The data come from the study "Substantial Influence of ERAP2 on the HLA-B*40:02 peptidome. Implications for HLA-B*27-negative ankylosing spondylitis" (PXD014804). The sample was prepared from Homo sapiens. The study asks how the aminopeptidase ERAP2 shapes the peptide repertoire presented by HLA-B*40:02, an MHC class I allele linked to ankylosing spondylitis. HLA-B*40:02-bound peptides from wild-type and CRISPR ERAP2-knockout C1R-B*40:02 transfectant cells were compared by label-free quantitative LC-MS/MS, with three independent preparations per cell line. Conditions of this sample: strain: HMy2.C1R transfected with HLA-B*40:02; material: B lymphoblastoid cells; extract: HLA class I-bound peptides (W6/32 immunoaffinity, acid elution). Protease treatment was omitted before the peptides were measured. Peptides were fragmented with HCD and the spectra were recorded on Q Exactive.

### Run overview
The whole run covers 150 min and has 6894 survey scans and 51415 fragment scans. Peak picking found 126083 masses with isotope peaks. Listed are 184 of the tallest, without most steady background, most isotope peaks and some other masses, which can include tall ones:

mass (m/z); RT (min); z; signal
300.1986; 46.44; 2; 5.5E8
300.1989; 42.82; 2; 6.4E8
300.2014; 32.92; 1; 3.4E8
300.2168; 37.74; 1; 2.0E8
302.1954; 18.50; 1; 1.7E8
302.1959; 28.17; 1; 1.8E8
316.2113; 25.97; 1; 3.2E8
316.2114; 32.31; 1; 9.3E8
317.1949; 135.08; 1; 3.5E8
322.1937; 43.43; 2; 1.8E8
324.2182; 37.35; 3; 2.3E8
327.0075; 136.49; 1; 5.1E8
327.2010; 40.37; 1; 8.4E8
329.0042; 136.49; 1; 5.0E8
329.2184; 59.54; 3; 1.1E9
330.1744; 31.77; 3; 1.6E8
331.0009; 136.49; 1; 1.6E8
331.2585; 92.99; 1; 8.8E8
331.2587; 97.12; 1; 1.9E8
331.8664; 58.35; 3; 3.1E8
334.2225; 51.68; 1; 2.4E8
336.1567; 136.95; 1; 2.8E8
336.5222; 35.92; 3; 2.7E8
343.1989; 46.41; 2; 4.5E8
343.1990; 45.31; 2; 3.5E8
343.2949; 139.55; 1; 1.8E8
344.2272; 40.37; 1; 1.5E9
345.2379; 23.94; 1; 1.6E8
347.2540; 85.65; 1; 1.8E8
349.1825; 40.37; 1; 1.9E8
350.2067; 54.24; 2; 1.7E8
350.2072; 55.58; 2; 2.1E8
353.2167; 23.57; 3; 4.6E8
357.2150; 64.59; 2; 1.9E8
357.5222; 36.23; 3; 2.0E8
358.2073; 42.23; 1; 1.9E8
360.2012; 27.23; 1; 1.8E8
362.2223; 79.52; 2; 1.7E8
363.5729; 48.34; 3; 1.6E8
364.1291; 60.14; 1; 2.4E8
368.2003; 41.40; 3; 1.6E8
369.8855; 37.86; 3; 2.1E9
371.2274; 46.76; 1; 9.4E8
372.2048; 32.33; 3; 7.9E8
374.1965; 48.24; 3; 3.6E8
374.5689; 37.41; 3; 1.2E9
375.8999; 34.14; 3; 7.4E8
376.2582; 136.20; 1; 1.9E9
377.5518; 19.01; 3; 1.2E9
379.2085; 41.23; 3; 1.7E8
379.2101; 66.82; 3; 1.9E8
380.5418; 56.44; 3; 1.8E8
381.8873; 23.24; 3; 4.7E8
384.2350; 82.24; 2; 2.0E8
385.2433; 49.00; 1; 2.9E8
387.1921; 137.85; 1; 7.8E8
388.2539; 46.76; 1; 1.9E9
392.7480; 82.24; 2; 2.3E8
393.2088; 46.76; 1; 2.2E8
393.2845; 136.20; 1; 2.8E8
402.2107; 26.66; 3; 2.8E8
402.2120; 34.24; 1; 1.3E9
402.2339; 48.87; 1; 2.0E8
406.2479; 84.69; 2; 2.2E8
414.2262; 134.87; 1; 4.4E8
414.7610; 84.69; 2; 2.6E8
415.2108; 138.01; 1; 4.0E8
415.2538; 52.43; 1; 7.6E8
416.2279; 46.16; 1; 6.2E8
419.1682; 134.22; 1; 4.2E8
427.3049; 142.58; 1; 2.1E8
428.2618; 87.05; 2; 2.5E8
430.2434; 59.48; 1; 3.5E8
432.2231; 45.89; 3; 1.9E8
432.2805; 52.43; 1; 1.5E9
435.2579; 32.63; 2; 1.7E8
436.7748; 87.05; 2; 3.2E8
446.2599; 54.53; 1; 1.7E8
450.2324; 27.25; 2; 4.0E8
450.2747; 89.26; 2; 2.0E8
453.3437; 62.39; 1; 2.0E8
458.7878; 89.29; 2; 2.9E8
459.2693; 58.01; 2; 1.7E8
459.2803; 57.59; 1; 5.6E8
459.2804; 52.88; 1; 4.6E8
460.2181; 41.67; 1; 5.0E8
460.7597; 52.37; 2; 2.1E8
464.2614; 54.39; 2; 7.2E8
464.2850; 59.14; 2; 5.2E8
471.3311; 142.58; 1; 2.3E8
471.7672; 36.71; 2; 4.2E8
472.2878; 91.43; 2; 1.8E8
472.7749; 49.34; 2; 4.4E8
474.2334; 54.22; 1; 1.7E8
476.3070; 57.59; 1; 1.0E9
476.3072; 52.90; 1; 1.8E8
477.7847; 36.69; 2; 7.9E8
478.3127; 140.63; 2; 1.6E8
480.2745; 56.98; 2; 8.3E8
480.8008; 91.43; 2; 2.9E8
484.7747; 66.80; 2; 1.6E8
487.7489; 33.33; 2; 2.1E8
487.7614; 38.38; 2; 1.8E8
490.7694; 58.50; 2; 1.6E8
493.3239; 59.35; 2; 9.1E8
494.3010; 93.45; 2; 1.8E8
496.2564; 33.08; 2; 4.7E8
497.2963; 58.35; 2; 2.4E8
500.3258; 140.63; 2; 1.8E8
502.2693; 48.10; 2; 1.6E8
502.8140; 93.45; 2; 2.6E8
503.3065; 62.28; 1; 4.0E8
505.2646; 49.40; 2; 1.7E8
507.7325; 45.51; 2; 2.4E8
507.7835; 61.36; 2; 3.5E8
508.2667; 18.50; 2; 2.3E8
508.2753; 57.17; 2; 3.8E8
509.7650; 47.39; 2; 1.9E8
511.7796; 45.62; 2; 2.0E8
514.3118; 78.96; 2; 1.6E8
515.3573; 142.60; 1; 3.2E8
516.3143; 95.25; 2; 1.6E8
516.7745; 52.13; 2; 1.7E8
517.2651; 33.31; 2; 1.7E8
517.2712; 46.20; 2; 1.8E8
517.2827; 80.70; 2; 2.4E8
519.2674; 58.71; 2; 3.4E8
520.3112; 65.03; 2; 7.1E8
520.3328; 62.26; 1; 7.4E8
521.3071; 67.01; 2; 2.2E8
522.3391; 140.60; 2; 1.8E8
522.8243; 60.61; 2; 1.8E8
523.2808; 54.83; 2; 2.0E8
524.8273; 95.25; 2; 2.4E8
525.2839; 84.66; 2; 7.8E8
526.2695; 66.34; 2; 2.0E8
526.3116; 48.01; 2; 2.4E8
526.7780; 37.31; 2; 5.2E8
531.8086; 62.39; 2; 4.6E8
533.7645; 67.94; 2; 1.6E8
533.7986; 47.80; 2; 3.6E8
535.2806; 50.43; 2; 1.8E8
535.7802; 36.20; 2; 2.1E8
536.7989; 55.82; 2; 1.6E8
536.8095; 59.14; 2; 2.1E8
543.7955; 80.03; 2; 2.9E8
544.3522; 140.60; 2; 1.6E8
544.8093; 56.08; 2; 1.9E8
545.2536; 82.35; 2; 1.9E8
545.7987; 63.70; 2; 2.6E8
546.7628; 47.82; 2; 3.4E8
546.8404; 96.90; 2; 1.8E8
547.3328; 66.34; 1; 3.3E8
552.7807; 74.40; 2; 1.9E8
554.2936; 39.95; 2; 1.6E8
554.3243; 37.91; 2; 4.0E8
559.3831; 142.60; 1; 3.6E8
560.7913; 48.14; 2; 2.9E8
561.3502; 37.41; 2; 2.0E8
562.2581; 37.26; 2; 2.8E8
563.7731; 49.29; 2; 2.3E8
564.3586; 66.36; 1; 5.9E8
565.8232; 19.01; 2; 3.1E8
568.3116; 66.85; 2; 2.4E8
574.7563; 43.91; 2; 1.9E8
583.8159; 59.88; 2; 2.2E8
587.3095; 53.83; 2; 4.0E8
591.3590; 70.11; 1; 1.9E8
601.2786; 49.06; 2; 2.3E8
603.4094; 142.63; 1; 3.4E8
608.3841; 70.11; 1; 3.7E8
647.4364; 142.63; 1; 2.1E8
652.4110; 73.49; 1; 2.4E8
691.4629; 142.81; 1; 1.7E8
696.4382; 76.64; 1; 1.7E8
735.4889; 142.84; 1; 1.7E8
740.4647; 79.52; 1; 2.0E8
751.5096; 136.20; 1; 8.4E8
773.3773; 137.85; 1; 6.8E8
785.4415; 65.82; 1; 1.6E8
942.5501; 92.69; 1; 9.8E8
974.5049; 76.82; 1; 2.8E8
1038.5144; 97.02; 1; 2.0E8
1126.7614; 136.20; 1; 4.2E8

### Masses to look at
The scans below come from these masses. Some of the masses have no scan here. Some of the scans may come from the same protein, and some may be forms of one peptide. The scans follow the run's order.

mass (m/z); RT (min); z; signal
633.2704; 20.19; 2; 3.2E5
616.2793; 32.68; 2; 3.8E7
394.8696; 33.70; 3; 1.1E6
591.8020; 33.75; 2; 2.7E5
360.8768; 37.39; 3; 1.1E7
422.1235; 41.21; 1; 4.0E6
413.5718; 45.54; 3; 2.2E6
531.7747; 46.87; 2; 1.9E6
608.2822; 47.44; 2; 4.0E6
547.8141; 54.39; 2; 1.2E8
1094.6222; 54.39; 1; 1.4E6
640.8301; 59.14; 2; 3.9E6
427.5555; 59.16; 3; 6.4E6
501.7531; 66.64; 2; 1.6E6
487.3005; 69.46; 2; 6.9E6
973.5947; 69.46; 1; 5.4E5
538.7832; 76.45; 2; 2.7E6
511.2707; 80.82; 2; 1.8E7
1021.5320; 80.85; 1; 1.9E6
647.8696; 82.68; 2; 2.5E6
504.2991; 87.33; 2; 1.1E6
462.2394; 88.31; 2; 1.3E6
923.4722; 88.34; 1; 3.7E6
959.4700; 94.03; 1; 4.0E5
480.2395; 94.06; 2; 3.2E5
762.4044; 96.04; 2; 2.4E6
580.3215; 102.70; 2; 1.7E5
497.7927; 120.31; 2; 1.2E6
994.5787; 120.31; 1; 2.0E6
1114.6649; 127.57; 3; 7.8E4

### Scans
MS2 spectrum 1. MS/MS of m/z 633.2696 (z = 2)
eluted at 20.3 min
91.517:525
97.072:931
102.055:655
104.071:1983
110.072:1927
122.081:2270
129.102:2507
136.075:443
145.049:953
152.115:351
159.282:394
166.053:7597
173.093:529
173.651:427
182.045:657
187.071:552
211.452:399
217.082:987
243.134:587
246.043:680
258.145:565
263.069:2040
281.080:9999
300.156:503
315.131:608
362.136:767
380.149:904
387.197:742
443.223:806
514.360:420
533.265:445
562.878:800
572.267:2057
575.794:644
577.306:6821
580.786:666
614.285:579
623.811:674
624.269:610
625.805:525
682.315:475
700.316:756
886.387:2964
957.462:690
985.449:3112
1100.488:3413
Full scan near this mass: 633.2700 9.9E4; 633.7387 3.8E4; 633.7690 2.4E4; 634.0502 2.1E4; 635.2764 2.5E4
Assigned peaks:
- 166.053: y1 +M(ox)
- 281.080: y2 +D
- 380.149: y3 +V
- 258.145: b2 +KE
- 443.223: b4 +NA
- 572.267: b5 +E
- 700.316: b6 +Q
- 886.387: b8 +GE
- 985.449: b9 +V
- 1100.488: b10 +D
- 217.082: y2-CH4SO
- 263.069: y2-H2O
- 362.136: y3-H2O
- 682.315: b6-H2O
- 957.462: a9
- 624.269: parent-H2O^2+
- 187.071: int(GE)
- 315.131: int(ENA)
- 102.055: immonium E
Possible peptides:
- KENAEQGEVDM(ox): secure

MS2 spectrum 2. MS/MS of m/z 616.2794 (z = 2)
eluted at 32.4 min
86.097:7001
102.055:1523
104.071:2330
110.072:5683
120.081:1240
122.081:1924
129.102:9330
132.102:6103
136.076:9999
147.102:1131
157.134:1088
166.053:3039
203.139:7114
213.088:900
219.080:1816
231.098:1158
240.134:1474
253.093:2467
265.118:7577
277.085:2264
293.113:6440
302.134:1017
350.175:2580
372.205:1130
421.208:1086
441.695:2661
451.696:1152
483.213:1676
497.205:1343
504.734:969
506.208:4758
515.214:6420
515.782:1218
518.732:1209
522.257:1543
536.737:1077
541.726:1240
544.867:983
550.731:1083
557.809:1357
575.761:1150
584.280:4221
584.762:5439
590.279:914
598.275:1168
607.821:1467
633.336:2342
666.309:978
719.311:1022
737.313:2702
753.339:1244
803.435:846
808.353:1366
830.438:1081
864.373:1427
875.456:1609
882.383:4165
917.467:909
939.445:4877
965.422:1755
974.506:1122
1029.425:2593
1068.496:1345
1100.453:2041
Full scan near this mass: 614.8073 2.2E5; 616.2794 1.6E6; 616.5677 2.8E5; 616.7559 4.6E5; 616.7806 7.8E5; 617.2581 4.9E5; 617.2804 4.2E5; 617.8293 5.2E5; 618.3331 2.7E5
Assigned peaks:
- 132.102: y1 +L
- 203.139: y2 +A
- 350.175: y3 +M(ox)
- 939.445: y9
- 1068.496: y10 +E
- 293.113: b2 +YE
- 421.208: b3 +K
- 522.257: b4 +T
- 666.309: b6 +SG
- 753.339: b7 +S
- 882.383: b8 +E
- 441.695: b8^2+
- 1029.425: b9 +M(ox)
- 515.214: b9^2+
- 1100.453: b10 +A
- 550.731: b10^2+
- 864.373: b8-H2O
- 965.422: b9-CH4SO
- 506.208: b9-H2O^2+
- 541.726: b10-H2O^2+
- 265.118: a2
- 584.280: parent-CH4SO^2+
- 219.080: int(M(ox)A)
- 277.085: int(EM(ox))
- 86.097: immonium L/I
- 102.055: immonium E
- 136.076: immonium Y
Possible peptides:
- YEKTSGSEM(ox)AL: secure

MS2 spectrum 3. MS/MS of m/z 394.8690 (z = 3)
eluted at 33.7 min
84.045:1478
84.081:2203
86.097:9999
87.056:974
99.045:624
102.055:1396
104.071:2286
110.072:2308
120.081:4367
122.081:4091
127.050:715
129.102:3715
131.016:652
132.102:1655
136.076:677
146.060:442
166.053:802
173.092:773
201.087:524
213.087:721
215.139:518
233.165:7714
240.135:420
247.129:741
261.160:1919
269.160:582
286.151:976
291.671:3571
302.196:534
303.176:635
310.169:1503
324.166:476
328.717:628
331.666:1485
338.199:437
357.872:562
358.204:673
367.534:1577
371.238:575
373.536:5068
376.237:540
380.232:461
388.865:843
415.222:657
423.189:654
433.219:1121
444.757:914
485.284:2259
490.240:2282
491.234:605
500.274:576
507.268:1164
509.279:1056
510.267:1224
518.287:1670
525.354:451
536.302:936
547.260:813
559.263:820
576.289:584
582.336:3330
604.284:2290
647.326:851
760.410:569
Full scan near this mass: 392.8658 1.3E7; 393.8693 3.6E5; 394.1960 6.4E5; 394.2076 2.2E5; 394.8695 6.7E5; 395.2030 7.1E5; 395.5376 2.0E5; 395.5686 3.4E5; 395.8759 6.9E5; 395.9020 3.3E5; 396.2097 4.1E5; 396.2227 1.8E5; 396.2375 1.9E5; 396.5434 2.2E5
Assigned peaks:
- 166.053: y1 +M(ox)
- 423.189: y3 +KE
- 415.222: y6^2+ +RHL
- 510.267: b4
- 647.326: b5 +H
- 324.166: b5^2+
- 760.410: b6 +L
- 444.757: b7^2+ +K
- 509.279: b8^2+ +E
- 500.274: b8-H2O^2+
- 84.045: a1
- 213.087: a2
- 373.536: parent-CH4SO^3+
- 388.865: parent-H2O^3+
- 84.081: immonium K-NH3
- 86.097: immonium L/I
- 102.055: immonium E
- 110.072: immonium H
Possible peptides:
- (pyro)-QEIRHLKEM(ox): secure

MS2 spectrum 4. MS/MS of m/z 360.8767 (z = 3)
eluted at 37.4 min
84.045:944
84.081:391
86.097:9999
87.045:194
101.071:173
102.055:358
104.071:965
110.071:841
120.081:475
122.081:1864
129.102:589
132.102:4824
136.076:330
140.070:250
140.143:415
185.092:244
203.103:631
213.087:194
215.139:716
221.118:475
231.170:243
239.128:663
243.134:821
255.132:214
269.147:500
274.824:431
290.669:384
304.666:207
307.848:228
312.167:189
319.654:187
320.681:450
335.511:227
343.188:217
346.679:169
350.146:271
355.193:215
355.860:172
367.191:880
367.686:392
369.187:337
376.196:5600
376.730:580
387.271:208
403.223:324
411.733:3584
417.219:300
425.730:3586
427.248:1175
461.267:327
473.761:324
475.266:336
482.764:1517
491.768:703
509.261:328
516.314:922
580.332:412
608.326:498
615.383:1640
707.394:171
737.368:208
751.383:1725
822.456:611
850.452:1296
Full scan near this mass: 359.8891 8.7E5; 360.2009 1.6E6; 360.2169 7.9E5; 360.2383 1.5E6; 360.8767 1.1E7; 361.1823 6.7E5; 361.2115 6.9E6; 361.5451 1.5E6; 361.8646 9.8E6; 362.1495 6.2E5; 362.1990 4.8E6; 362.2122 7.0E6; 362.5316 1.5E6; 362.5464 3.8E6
Assigned peaks:
- 132.102: y1 +L
- 231.170: y2 +V
- 243.134: b2 +IE
- 312.167: b5^2+ +HRS
- 751.383: b6 +Q
- 376.196: b6^2+
- 850.452: b7 +V
- 425.730: b7^2+
- 475.266: b8^2+ +V
- 367.191: b6-H2O^2+
- 367.686: b6-NH3^2+
- 417.219: b7-NH3^2+
- 215.139: a2
- 822.456: a7
- 509.261: int(HRSQ)
- 84.045: immonium E-H2O
- 86.097: immonium L/I
- 101.071: immonium Q
- 102.055: immonium E
- 110.071: immonium H
Possible peptides:
- IEHRSQVVL: secure

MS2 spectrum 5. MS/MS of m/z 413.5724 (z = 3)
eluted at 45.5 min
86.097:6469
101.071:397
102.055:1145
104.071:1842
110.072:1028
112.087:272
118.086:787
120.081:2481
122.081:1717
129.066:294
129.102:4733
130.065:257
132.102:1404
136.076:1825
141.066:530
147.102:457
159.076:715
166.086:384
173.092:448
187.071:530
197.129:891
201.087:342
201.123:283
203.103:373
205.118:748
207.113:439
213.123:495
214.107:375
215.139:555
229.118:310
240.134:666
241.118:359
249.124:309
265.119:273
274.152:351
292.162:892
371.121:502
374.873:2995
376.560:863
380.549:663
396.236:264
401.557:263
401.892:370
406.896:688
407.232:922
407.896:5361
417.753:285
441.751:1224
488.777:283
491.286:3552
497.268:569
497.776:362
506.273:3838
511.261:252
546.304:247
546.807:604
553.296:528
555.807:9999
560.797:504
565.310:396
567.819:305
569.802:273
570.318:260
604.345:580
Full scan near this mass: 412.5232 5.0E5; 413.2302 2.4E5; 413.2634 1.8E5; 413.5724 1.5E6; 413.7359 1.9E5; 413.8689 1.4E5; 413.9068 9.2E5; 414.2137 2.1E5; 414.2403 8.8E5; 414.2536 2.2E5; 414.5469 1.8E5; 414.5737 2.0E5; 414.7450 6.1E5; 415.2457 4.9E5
Assigned peaks:
- 118.086: y1 +V
- 565.310: y4 +QYR
- 417.753: y6^2+ +LR
- 491.286: y7^2+ +F
- 555.807: y8^2+ +E
- 546.807: y8-H2O^2+
- 240.134: b2-H2O
- 241.118: b2-NH3
- 407.896: parent-NH3^3+
- 546.304: int(EFLR)
- 86.097: immonium L/I
- 101.071: immonium Q
- 102.055: immonium E
- 112.087: immonium R-NH3
- 120.081: immonium F
- 136.076: immonium Y
Possible peptides:
- KEFLRQYRV: probable

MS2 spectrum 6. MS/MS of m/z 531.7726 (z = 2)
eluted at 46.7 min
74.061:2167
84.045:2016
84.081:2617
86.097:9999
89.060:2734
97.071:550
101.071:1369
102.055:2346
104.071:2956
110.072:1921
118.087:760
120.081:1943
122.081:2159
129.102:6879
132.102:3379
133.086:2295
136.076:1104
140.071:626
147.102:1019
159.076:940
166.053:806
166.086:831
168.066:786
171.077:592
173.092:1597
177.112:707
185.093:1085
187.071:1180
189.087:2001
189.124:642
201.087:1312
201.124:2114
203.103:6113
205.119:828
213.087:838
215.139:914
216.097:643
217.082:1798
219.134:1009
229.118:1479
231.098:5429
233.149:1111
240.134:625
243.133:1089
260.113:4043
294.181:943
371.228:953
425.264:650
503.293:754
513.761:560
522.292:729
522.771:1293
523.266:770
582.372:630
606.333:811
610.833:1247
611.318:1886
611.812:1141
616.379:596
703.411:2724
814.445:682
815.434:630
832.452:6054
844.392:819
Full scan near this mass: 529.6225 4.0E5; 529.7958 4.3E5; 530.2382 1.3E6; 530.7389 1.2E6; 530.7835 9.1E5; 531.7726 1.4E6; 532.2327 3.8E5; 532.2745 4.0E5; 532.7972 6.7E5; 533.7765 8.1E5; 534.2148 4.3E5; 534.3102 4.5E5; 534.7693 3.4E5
Assigned peaks:
- 132.102: y1 +L
- 219.134: y2 +S
- 503.293: y4 +RQ
- 616.379: y5 +L
- 703.411: y6 +S
- 832.452: y7 +E
- 231.098: b2 +TE
- 201.124: y2-H2O
- 814.445: y7-H2O
- 213.087: b2-H2O
- 74.061: a1
- 203.103: a2
- 522.771: parent-H2O^2+
- 523.266: parent-NH3^2+
- 84.045: immonium E-H2O
- 86.097: immonium L/I
- 101.071: immonium Q
- 102.055: immonium E
Possible peptides:
- TEESLRQSL: secure

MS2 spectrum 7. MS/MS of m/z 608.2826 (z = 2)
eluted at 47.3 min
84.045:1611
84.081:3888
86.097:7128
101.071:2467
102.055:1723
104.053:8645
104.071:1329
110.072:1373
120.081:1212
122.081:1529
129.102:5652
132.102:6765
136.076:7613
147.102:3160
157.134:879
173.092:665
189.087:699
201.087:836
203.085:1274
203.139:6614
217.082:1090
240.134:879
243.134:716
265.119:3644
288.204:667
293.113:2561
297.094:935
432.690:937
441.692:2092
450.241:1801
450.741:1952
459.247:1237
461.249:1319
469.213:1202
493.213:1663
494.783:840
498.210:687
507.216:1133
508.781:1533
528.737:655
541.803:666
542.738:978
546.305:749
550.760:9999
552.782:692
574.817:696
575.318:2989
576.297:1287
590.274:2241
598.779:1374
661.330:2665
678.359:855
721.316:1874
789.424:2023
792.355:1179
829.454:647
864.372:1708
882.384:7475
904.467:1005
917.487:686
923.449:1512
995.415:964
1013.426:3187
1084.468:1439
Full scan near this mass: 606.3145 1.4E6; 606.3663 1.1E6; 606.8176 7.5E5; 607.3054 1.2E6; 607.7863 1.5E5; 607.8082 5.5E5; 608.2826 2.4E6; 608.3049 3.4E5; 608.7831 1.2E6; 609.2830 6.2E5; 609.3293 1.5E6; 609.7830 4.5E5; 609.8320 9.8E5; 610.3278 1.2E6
Compared with scan 2, the neutral mass is about 15.99 Da lighter. The peaks in common include scan 2's b2, b8, b8^2+, y1 and y2. Moved by the same mass, divided by the ion's charge: scan 2's b9 to 1013.426, b9^2+ to 507.216, b10 to 1084.468, b10^2+ to 542.738, y9 to 923.449.
Assigned peaks:
- 132.102: y1 +L
- 203.139: y2 +A
- 923.449: y9
- 293.113: b2 +YE
- 882.384: b8
- 441.692: b8^2+
- 1013.426: b9 +M
- 507.216: b9^2+
- 1084.468: b10 +A
- 542.738: b10^2+
- 864.372: b8-H2O
- 432.690: b8-H2O^2+
- 995.415: b9-H2O
- 498.210: b9-H2O^2+
- 265.119: a2
- 189.087: int(TS)
- 203.085: int(MA)
- 217.082: int(SE)
- 84.045: immonium E-H2O
- 84.081: immonium K-NH3
- 86.097: immonium L/I
- 102.055: immonium E
- 104.053: immonium M
- 136.076: immonium Y
Possible peptides:
- YEKTSGSEMAL: probable

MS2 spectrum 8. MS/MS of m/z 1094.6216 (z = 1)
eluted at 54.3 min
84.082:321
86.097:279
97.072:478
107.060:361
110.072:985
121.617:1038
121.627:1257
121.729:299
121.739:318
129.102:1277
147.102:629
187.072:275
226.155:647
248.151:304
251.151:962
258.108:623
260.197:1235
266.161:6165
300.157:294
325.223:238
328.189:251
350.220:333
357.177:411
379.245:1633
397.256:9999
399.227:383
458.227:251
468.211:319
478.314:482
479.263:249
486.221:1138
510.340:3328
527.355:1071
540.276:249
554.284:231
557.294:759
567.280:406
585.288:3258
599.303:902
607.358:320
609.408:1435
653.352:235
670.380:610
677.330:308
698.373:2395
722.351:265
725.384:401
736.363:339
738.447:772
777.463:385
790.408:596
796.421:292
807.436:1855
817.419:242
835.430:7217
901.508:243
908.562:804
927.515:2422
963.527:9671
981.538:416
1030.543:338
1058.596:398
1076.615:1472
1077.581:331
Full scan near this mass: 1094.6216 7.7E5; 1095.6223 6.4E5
Assigned peaks:
- 260.197: y2 +KL
- 397.256: y3 +H
- 510.340: y4 +I
- 609.408: y5 +V
- 738.447: y6 +E
- 908.562: y8 +AV
- 187.072: b2 +GE
- 258.108: b3 +A
- 357.177: b4 +V
- 486.221: b5 +E
- 585.288: b6 +V
- 698.373: b7 +I
- 835.430: b8 +H
- 963.527: b9 +K
- 379.245: y3-H2O
- 468.211: b5-H2O
- 567.280: b6-H2O
- 817.419: b8-H2O
- 458.227: a5
- 557.294: a6
- 670.380: a7
- 807.436: a8
- 1076.615: parent-H2O
- 251.151: int(IH)
- 266.161: int(HK)
- 300.157: int(EAV)
- 328.189: int(VEV)
- 350.220: int(VIH)
- 399.227: int(AVEV)
- 478.314: int(VIHK)
- 479.263: int(EVIH)
- 84.082: immonium K-NH3
- 86.097: immonium L/I
- 110.072: immonium H
Possible peptides:
- GEAVEVIHKL: secure

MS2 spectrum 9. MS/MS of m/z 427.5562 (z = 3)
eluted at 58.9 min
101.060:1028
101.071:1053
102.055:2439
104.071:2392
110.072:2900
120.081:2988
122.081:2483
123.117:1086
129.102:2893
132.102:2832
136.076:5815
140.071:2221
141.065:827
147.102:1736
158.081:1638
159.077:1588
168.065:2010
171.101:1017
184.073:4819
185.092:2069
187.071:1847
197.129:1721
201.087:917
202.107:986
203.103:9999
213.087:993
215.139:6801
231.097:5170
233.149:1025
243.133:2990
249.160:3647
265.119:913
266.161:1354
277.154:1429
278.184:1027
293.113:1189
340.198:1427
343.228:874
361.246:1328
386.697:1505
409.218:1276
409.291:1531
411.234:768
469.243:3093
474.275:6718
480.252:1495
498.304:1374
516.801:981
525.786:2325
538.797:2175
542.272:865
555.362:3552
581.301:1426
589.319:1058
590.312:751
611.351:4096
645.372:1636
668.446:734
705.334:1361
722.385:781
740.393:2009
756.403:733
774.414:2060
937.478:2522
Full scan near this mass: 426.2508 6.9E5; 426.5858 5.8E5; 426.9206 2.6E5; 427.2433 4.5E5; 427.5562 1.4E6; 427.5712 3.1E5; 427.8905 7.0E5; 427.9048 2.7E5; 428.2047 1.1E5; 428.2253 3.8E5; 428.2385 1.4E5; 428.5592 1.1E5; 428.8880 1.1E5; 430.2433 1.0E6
Assigned peaks:
- 132.102: y1 +L
- 233.149: y2 +T
- 361.246: y3 +K
- 498.304: y4 +H
- 645.372: y5 +F
- 774.414: y6 +E
- 937.478: y7 +Y
- 469.243: y7^2+
- 525.786: y8^2+ +I
- 590.312: y9^2+ +E
- 231.097: b2 +TE
- 215.139: y2-H2O
- 756.403: y6-H2O
- 581.301: y9-H2O^2+
- 213.087: b2-H2O
- 203.103: a2
- 243.133: int(EI)
- 249.160: int(IY-CO)
- 265.119: int(YE-CO)
- 266.161: int(HK)
- 277.154: int(IY)
- 293.113: int(YE)
- 542.272: int(EFHK)
- 102.055: immonium E
- 110.072: immonium H
- 120.081: immonium F
- 136.076: immonium Y
Possible peptides:
- TEIYEFHKTL: secure

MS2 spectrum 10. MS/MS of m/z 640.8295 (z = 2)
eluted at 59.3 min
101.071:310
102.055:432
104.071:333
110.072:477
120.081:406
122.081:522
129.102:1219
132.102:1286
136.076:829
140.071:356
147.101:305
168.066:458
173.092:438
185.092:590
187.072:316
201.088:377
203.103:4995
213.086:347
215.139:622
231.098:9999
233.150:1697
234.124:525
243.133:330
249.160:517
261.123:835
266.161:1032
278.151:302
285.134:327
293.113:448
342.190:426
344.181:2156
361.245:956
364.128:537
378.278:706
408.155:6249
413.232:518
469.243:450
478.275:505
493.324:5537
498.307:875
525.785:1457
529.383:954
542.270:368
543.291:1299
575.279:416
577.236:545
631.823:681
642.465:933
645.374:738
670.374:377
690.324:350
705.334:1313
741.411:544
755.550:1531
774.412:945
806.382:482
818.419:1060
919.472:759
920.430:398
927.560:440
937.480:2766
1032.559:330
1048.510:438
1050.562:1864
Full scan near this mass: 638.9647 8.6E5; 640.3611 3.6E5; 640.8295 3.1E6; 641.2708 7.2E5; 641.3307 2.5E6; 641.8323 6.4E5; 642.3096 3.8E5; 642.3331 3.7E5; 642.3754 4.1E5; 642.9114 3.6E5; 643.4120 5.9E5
The same neutral mass as scan 9, in a different charge state and at about the same time. The peaks in common include that scan's y2, y3, y4, y5, y6, y7, y7^2+ and y8^2+.
Assigned peaks:
- 132.102: y1 +L
- 233.150: y2 +T
- 361.245: y3 +K
- 498.307: y4 +H
- 645.374: y5 +F
- 774.412: y6 +E
- 937.480: y7 +Y
- 469.243: y7^2+
- 1050.562: y8 +I
- 525.785: y8^2+
- 231.098: b2 +TE
- 344.181: b3 +I
- 1048.510: b8
- 575.279: b9^2+ +T
- 215.139: y2-H2O
- 919.472: y7-H2O
- 1032.559: y8-H2O
- 213.086: b2-H2O
- 203.103: a2
- 631.823: parent-H2O^2+
- 243.133: int(EI)
- 266.161: int(HK)
- 285.134: int(FH)
- 293.113: int(YE)
- 413.232: int(FHK)
- 542.270: int(EFHK)
- 102.055: immonium E
- 110.072: immonium H
- 120.081: immonium F
- 136.076: immonium Y
Possible peptides:
- TEIYEFHKTL: secure

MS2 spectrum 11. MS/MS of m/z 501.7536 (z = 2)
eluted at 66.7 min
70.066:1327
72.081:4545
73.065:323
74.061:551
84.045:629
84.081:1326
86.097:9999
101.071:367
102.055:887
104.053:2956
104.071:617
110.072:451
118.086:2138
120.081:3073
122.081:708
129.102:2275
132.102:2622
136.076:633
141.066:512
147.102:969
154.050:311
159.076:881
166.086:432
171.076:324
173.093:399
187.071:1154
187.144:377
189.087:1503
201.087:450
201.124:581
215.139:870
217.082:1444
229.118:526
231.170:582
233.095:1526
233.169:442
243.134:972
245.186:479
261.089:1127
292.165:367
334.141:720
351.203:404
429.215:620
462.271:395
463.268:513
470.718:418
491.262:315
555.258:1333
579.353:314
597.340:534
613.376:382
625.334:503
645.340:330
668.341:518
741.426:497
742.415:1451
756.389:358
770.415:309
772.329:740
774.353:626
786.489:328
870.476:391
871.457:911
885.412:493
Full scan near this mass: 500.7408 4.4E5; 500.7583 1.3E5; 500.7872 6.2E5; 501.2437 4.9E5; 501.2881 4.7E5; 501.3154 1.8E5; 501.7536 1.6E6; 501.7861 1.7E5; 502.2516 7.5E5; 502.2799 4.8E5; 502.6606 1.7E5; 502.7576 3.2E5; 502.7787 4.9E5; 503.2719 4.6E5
Assigned peaks:
- 118.086: y1 +V
- 231.170: y2 +L
- 579.353: y5 +KGY
- 742.415: y6 +Y
- 871.457: y7 +E
- 261.089: b2 +ME
- 772.329: b6
- 885.412: b7 +L
- 233.095: a2
- 292.165: int(YK)
- 462.271: int(KGYL)
- 72.081: immonium V
- 84.045: immonium E-H2O
- 84.081: immonium K-NH3
- 86.097: immonium L/I
- 102.055: immonium E
- 104.053: immonium M
- 136.076: immonium Y
Possible peptides:
- MEYKGYLV: secure
Further peaks fit a co-eluting peptide: GEFLGM(ox)KGF/2 at m/z 501.24, with y1 166.086, b2 187.071, b3 334.141, y3 351.203, y5 555.258, y6 668.341

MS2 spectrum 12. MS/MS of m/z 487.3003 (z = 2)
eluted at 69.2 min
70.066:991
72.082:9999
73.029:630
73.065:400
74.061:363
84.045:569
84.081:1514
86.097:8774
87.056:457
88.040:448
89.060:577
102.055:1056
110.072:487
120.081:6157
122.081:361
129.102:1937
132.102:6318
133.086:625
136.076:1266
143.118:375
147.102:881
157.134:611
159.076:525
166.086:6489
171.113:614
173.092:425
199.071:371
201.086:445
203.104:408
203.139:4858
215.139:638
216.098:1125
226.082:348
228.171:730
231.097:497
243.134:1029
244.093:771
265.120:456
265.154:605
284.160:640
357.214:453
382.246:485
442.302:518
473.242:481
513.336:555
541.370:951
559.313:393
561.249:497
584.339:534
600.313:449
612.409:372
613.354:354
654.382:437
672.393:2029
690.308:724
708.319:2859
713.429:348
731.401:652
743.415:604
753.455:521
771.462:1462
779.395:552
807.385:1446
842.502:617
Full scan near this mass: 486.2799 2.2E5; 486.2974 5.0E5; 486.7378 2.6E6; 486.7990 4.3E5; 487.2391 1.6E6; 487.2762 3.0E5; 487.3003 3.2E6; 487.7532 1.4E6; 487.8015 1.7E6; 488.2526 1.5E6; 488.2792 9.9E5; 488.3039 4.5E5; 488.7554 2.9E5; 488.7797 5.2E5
Assigned peaks:
- 132.102: y1 +L
- 203.139: y2 +A
- 231.097: b2 +TE
- 559.313: b5 +KTV
- 672.393: b6 +L
- 771.462: b7 +V
- 842.502: b8 +A
- 654.382: b6-H2O
- 753.455: b7-H2O
- 74.061: a1
- 203.104: a2
- 143.118: int(VA-CO)
- 171.113: int(VA)
- 442.302: int(KTVL)
- 72.082: immonium V
- 84.045: immonium E-H2O
- 84.081: immonium K-NH3
- 86.097: immonium L/I
- 102.055: immonium E
Possible peptides:
- TEKTVLVAL: secure

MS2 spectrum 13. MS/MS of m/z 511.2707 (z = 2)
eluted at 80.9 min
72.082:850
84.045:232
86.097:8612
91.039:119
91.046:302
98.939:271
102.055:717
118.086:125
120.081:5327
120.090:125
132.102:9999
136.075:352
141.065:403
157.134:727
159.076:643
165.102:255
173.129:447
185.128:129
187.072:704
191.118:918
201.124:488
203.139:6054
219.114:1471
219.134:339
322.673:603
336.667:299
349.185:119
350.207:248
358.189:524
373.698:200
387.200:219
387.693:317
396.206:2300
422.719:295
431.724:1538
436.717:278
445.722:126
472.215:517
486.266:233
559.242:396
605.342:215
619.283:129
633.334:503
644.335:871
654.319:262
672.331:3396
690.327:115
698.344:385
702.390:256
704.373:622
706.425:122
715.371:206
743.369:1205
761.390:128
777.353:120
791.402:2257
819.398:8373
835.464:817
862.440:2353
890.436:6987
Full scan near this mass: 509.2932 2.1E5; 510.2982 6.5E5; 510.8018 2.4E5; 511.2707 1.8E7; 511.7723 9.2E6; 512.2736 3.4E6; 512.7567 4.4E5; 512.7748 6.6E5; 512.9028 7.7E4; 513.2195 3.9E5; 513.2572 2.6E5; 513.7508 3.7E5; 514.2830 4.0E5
Assigned peaks:
- 132.102: y1 +L
- 203.139: y2 +A
- 350.207: y3 +F
- 706.425: y6 +RSL
- 835.464: y7 +E
- 187.072: b2 +GE
- 472.215: b4 +ER
- 559.242: b5 +S
- 672.331: b6 +L
- 336.667: b6^2+
- 819.398: b7 +F
- 890.436: b8 +A
- 445.722: b8^2+
- 185.128: y2-H2O
- 654.319: b6-H2O
- 436.717: b8-H2O^2+
- 159.076: a2
- 644.335: a6
- 791.402: a7
- 862.440: a8
- 173.129: int(SL-CO)
- 191.118: int(FA-CO)
- 201.124: int(SL)
- 219.114: int(FA)
- 486.266: int(ERSL)
- 84.045: immonium E-H2O
- 86.097: immonium L/I
- 102.055: immonium E
- 120.081: immonium F
Possible peptides:
- GEERSLFAL: secure

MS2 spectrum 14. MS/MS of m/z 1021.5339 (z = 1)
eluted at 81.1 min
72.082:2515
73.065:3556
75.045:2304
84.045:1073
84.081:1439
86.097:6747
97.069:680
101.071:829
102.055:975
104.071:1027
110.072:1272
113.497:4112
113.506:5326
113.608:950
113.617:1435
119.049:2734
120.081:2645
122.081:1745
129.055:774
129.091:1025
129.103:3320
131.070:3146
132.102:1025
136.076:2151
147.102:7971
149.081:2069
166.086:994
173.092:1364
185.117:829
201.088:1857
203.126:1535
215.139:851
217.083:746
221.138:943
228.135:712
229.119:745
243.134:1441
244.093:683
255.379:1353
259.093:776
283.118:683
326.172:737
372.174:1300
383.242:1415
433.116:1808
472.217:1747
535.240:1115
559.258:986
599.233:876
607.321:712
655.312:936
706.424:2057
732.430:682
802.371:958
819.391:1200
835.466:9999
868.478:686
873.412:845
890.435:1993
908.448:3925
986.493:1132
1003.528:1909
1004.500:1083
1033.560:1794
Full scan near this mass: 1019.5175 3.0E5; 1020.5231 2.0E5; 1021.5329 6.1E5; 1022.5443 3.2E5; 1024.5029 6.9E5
Same neutral mass as scan 13, at another charge and at about the same time. Shared peaks include that scan's b4, b7, b8, y1, y6 and y7.
Assigned peaks:
- 132.102: y1 +L
- 706.424: y6
- 835.466: y7 +E
- 472.217: b4
- 819.391: b7 +SLF
- 890.435: b8 +A
- 655.312: b6-NH3
- 802.371: b7-NH3
- 873.412: b8-NH3
- 1003.528: parent-H2O
- 1004.500: parent-NH3
- 84.045: immonium E-H2O
- 86.097: immonium L/I
- 102.055: immonium E
- 120.081: immonium F
Possible peptides:
- GEERSLFAL: secure

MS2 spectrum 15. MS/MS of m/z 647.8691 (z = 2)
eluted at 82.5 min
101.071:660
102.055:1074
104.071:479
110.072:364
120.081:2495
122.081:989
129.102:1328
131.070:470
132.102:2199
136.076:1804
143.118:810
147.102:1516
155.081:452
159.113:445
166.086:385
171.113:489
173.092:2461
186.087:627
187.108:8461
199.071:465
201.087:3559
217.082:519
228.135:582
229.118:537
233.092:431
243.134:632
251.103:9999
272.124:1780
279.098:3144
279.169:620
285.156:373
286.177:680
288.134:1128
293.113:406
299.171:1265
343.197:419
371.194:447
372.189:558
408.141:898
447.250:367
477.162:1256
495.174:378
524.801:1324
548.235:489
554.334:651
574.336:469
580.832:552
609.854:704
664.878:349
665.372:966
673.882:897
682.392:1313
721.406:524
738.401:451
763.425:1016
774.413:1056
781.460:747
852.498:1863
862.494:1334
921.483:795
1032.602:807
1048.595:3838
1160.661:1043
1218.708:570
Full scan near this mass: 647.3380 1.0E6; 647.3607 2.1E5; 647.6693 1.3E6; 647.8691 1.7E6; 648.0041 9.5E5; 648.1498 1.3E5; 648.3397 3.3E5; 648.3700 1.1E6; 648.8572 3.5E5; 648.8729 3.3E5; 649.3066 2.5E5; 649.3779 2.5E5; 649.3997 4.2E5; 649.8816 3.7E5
Assigned peaks: none made
Possible peptides: unknown

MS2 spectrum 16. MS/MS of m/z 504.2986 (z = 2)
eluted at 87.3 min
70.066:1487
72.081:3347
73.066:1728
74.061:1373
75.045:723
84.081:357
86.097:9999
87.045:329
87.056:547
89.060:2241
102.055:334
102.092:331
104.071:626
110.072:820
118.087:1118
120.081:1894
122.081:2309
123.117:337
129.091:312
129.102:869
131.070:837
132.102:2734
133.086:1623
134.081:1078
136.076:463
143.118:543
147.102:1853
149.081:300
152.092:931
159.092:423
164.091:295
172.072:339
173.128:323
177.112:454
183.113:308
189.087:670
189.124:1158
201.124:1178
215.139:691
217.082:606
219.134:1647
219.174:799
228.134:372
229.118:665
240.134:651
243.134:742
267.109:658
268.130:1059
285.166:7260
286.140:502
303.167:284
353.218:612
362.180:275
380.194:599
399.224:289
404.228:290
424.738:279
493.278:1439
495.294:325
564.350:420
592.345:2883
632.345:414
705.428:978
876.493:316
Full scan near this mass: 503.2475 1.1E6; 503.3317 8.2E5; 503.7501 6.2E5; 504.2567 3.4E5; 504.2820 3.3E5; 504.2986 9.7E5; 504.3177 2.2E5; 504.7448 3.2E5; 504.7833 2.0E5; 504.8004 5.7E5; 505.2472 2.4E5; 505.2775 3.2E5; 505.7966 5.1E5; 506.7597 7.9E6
Assigned peaks:
- 132.102: y1 +L
- 189.124: y2 +G
- 303.167: y3 +N
- 267.109: b2 +HE
- 380.194: b3 +L
- 493.278: b4 +L
- 592.345: b5 +V
- 705.428: b6 +L
- 353.218: b6^2+
- 876.493: b8 +NG
- 286.140: y3-NH3
- 399.224: y4-NH3
- 362.180: b3-H2O
- 564.350: a5
- 495.294: parent-H2O^2+
- 72.081: immonium V
- 86.097: immonium L/I
- 87.056: immonium N
- 102.055: immonium E
- 110.072: immonium H
Possible peptides:
- HELLVLNGL: secure

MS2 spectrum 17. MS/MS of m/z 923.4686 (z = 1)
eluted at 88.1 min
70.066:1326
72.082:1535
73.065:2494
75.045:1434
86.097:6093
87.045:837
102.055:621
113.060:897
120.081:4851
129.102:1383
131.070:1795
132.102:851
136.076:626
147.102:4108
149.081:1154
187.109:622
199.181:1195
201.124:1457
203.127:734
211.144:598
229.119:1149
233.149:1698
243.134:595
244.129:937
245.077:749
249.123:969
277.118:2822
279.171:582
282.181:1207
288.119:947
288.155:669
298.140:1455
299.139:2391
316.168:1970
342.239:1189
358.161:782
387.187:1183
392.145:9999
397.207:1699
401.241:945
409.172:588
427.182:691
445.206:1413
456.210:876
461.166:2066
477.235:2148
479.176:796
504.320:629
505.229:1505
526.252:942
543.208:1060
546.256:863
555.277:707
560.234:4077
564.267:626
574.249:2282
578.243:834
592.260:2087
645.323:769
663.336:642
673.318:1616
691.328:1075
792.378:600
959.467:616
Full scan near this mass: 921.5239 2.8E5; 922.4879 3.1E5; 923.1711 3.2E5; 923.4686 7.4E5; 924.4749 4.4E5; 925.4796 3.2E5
Assigned peaks:
- 132.102: y1 +L
- 233.149: y2 +T
- 277.118: b2 +FE
- 392.145: b3 +D
- 505.229: b4 +L
- 592.260: b5 +S
- 691.328: b6 +V
- 792.378: b7 +T
- 401.241: y4-H2O
- 574.249: b5-H2O
- 673.318: b6-H2O
- 249.123: a2
- 477.235: a4
- 564.267: a5
- 663.336: a6
- 288.155: int(SVT)
- 358.161: int(EDL)
- 72.082: immonium V
- 86.097: immonium L/I
- 102.055: immonium E
- 120.081: immonium F
Possible peptides:
- FEDLSVTL: secure

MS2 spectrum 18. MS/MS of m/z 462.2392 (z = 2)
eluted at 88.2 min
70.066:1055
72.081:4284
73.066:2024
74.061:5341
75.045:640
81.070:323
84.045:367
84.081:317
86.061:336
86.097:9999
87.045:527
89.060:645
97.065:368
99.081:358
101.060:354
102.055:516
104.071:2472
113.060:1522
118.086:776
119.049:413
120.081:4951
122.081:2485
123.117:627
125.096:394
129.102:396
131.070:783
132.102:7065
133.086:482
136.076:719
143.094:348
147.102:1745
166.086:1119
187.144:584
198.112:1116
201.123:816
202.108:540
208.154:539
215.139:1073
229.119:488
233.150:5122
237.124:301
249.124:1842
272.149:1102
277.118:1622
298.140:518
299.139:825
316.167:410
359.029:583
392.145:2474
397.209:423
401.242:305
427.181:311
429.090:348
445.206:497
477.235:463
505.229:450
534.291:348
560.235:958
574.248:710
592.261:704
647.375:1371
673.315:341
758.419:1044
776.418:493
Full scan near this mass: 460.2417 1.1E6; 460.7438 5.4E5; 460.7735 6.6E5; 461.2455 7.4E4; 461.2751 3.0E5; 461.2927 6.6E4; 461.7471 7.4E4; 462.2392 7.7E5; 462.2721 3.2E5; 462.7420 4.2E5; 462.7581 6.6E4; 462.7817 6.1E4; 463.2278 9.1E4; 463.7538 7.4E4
Same neutral mass as scan 17, in a different charge state and at about the same time. Recurring here: that scan's b2, b3, b4, b5, y1 and y2.
Assigned peaks:
- 132.102: y1 +L
- 233.150: y2 +T
- 277.118: b2 +FE
- 392.145: b3 +D
- 505.229: b4 +L
- 592.261: b5 +S
- 215.139: y2-H2O
- 401.242: y4-H2O
- 574.248: b5-H2O
- 673.315: b6-H2O
- 249.124: a2
- 477.235: a4
- 201.123: int(LS)
- 229.119: int(DL)
- 72.081: immonium V
- 74.061: immonium T
- 84.045: immonium E-H2O
- 86.097: immonium L/I
- 102.055: immonium E
- 120.081: immonium F
Possible peptides:
- FEDLSVTL: secure

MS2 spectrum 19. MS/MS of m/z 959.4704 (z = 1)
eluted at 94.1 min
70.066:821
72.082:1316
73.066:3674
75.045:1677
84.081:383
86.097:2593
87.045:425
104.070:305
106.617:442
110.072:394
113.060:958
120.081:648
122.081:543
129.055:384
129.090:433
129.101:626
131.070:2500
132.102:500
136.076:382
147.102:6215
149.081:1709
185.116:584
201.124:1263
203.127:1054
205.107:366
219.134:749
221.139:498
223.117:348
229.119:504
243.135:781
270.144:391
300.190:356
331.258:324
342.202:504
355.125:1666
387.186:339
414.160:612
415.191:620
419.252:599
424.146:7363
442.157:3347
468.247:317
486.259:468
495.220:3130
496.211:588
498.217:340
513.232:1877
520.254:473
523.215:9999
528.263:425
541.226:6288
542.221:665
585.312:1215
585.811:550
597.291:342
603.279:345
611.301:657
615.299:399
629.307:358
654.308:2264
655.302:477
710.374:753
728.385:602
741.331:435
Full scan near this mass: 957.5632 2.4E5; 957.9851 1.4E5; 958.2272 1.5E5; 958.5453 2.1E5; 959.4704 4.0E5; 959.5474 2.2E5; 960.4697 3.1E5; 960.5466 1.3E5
Assigned peaks:
- 132.102: y1 +L
- 219.134: y2 +S
- 419.252: y4 +LS
- 355.125: b3 +(pyro)-QEN
- 442.157: b4 +S
- 541.226: b5 +V
- 654.308: b6 +L
- 201.124: y2-H2O
- 424.146: b4-H2O
- 523.215: b5-H2O
- 414.160: a4
- 513.232: a5
- 300.190: int(SVL)
- 72.082: immonium V
- 86.097: immonium L/I
Possible peptides:
- (pyro)-QENSVLSSL: secure

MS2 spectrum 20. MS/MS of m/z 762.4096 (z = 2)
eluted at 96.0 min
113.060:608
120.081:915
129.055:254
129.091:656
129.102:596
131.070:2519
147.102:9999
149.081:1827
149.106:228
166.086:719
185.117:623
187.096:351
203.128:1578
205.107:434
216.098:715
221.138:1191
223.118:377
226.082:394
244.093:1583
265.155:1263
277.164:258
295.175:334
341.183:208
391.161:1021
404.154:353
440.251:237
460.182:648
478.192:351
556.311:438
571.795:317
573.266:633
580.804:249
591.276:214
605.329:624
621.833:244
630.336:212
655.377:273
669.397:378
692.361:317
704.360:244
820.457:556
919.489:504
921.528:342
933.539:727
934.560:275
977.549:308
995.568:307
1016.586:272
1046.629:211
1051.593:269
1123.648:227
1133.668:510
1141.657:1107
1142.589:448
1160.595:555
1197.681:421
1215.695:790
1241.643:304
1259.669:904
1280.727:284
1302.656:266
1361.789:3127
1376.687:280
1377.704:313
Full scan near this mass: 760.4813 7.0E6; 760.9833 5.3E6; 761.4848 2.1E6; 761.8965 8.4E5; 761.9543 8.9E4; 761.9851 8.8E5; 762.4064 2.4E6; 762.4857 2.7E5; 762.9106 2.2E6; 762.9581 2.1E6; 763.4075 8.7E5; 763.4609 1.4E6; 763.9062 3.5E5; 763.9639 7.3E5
Assigned peaks:
- 166.086: y1 +F
- 265.155: y2 +V
- 605.329: y6
- 692.361: y7 +S
- 820.457: y8 +K
- 933.539: y9 +L
- 1046.629: y10 +I
- 1280.727: y12 +FS
- 244.093: b2 +NE
- 391.161: b3 +F
- 478.192: b4 +S
- 591.276: b5 +I
- 704.360: b6 +L
- 919.489: b8 +KS
- 1160.595: b11 +PGS
- 580.804: b11^2+
- 1259.669: b12 +V
- 630.336: b12^2+
- 226.082: b2-H2O
- 460.182: b4-H2O
- 573.266: b5-H2O
- 1142.589: b11-H2O
- 571.795: b11-H2O^2+
- 1241.643: b12-H2O
- 216.098: a2
- 341.183: int(PGSV)
- 440.251: int(PGSVV)
- 120.081: immonium F
Possible peptides:
- NEFSILKSPGSVVF: secure

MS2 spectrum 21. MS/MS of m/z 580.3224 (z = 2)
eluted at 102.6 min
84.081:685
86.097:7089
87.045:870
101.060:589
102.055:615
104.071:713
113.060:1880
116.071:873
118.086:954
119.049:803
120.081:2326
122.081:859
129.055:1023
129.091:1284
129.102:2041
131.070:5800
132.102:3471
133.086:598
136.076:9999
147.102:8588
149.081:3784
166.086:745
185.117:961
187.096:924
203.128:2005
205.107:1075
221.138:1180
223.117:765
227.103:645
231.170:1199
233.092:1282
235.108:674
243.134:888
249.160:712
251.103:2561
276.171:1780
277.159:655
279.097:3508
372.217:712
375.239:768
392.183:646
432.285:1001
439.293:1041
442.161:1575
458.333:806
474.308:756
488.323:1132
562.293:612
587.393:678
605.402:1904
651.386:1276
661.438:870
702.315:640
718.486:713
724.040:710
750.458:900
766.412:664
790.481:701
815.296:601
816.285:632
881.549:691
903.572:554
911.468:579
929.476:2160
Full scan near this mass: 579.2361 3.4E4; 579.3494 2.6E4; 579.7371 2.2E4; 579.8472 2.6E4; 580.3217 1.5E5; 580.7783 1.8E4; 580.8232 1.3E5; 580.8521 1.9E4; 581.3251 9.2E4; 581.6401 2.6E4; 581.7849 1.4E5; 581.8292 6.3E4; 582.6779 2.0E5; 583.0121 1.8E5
Assigned peaks:
- 132.102: y1 +L
- 231.170: y2 +V
- 458.333: y4 +KV
- 605.402: y5 +F
- 718.486: y6 +L
- 881.549: y7 +Y
- 279.097: b2 +YD
- 442.161: b3 +Y
- 702.315: b5 +LF
- 929.476: b7 +KV
- 911.468: b7-H2O
- 251.103: a2
- 375.239: int(FKV)
- 392.183: int(DYL)
- 474.308: int(FKVV)
- 488.323: int(LFKV)
- 84.081: immonium K-NH3
- 86.097: immonium L/I
- 120.081: immonium F
- 136.076: immonium Y
Possible peptides:
- YDYLFKVVL: secure

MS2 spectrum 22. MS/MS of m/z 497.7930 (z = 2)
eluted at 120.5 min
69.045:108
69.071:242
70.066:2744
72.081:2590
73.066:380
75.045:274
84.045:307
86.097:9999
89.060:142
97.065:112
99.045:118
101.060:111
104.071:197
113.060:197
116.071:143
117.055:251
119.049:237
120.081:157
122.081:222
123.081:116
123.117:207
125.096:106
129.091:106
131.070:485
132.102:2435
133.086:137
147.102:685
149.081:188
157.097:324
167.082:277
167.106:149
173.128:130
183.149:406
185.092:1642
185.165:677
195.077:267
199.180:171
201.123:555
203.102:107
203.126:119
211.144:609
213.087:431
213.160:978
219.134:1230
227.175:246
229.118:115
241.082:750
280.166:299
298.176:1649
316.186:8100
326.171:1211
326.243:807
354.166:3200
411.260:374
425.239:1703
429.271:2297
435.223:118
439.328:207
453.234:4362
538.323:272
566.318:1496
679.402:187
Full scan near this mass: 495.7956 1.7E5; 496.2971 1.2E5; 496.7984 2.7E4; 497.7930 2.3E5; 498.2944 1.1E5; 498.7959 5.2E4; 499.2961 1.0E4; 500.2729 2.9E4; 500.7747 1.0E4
Assigned peaks:
- 132.102: y1 +L
- 219.134: y2 +S
- 316.186: y3 +P
- 429.271: y4 +L
- 241.082: b2 +(pyro)-QE
- 354.166: b3 +I
- 453.234: b4 +V
- 566.318: b5 +I
- 679.402: b6 +L
- 201.123: y2-H2O
- 298.176: y3-H2O
- 411.260: y4-H2O
- 435.223: b4-H2O
- 84.045: a1
- 213.087: a2
- 326.171: a3
- 425.239: a4
- 538.323: a5
- 157.097: int(PS-CO)
- 167.082: int(PS-H2O)
- 183.149: int(LP-CO)
- 185.092: int(PS)
- 185.165: int(IV-CO)
- 199.180: int(IL-CO)
- 211.144: int(LP)
- 213.160: int(IV)
- 227.175: int(IL)
- 326.243: int(IVI)
- 439.328: int(IVIL)
- 70.066: immonium P
- 72.081: immonium V
- 86.097: immonium L/I
Possible peptides:
- (pyro)-QEIVILPSL: secure

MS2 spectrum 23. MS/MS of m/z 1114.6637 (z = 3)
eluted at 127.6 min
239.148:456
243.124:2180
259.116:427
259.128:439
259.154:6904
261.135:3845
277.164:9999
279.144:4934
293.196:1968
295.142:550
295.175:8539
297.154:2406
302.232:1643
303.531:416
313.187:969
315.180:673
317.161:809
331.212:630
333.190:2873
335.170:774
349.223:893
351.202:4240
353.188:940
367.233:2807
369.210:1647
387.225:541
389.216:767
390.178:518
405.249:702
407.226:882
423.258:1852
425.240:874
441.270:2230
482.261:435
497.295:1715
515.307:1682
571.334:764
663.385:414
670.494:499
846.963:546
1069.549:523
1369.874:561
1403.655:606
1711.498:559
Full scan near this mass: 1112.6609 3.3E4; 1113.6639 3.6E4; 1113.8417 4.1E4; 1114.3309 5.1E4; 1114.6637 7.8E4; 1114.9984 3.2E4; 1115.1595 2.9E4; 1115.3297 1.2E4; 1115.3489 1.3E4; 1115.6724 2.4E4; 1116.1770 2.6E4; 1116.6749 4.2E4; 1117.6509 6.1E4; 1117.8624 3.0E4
Assigned peaks: none made
Possible peptides: no reliable match

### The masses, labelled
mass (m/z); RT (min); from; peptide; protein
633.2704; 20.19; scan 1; KENAEQGEVDM(ox); CD99
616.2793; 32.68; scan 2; YEKTSGSEM(ox)AL; NCF1B (or a close relative)
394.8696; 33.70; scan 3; (pyro)-QEIRHLKEM(ox); DNA2
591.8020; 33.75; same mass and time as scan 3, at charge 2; (pyro)-QEIRHLKEM(ox); DNA2
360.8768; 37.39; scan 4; IEHRSQVVL; DNA2
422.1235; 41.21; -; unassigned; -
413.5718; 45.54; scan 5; KEFLRQYRV; -
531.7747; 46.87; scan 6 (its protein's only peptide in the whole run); TEESLRQSL; KIF3A (rests on one peptide)
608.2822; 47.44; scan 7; YEKTSGSEMAL; NCF1B (or a close relative)
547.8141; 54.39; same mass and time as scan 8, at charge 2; GEAVEVIHKL; NCF1B (or a close relative)
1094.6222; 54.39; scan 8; GEAVEVIHKL; NCF1B (or a close relative)
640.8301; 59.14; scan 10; TEIYEFHKTL; NCF1B (or a close relative)
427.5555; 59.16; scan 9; TEIYEFHKTL; NCF1B (or a close relative)
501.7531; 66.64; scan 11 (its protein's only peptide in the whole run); MEYKGYLV; SNRPF (rests on one peptide)
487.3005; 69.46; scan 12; TEKTVLVAL; KIF4A (or a close relative)
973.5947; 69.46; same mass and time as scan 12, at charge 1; TEKTVLVAL; KIF4A (or a close relative)
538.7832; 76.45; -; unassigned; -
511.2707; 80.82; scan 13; GEERSLFAL; DNA2
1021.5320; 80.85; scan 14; GEERSLFAL; DNA2
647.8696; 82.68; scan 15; unassigned; -
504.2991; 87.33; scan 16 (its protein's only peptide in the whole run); HELLVLNGL; SAMTOR (rests on one peptide)
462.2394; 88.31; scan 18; FEDLSVTL; ATP6AP2
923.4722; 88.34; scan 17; FEDLSVTL; ATP6AP2
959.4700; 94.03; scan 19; (pyro)-QENSVLSSL; ATP6AP2
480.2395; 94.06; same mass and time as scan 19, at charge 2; (pyro)-QENSVLSSL; ATP6AP2
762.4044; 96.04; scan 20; NEFSILKSPGSVVF; ATP6AP2
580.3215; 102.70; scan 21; YDYLFKVVL; RAB11A (or a close relative)
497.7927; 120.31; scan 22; (pyro)-QEIVILPSL; SPAST
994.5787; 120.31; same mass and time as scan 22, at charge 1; (pyro)-QEIVILPSL; SPAST
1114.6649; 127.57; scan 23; unassigned; -

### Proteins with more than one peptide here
- Scans 2, 7, 8, 9 and 10: 3 peptides of Putative neutrophil cytosol factor 1B (NCF1B, A6NI72). These scans cover residues 46-55, 168-178 and 251-260 of its 391 residues. Each could also come from a close relative.
- Scans 3, 4, 13 and 14: 3 peptides of DNA replication ATP-dependent helicase/nuclease DNA2 (DNA2, P51530). These scans cover residues 188-196, 308-316 and 522-530 of its 1060 residues.
- Scans 17, 18, 19 and 20: 3 peptides of Renin receptor (ATP6AP2, O75787). These scans cover residues 17-30, 144-151 and 160-168 of its 350 residues.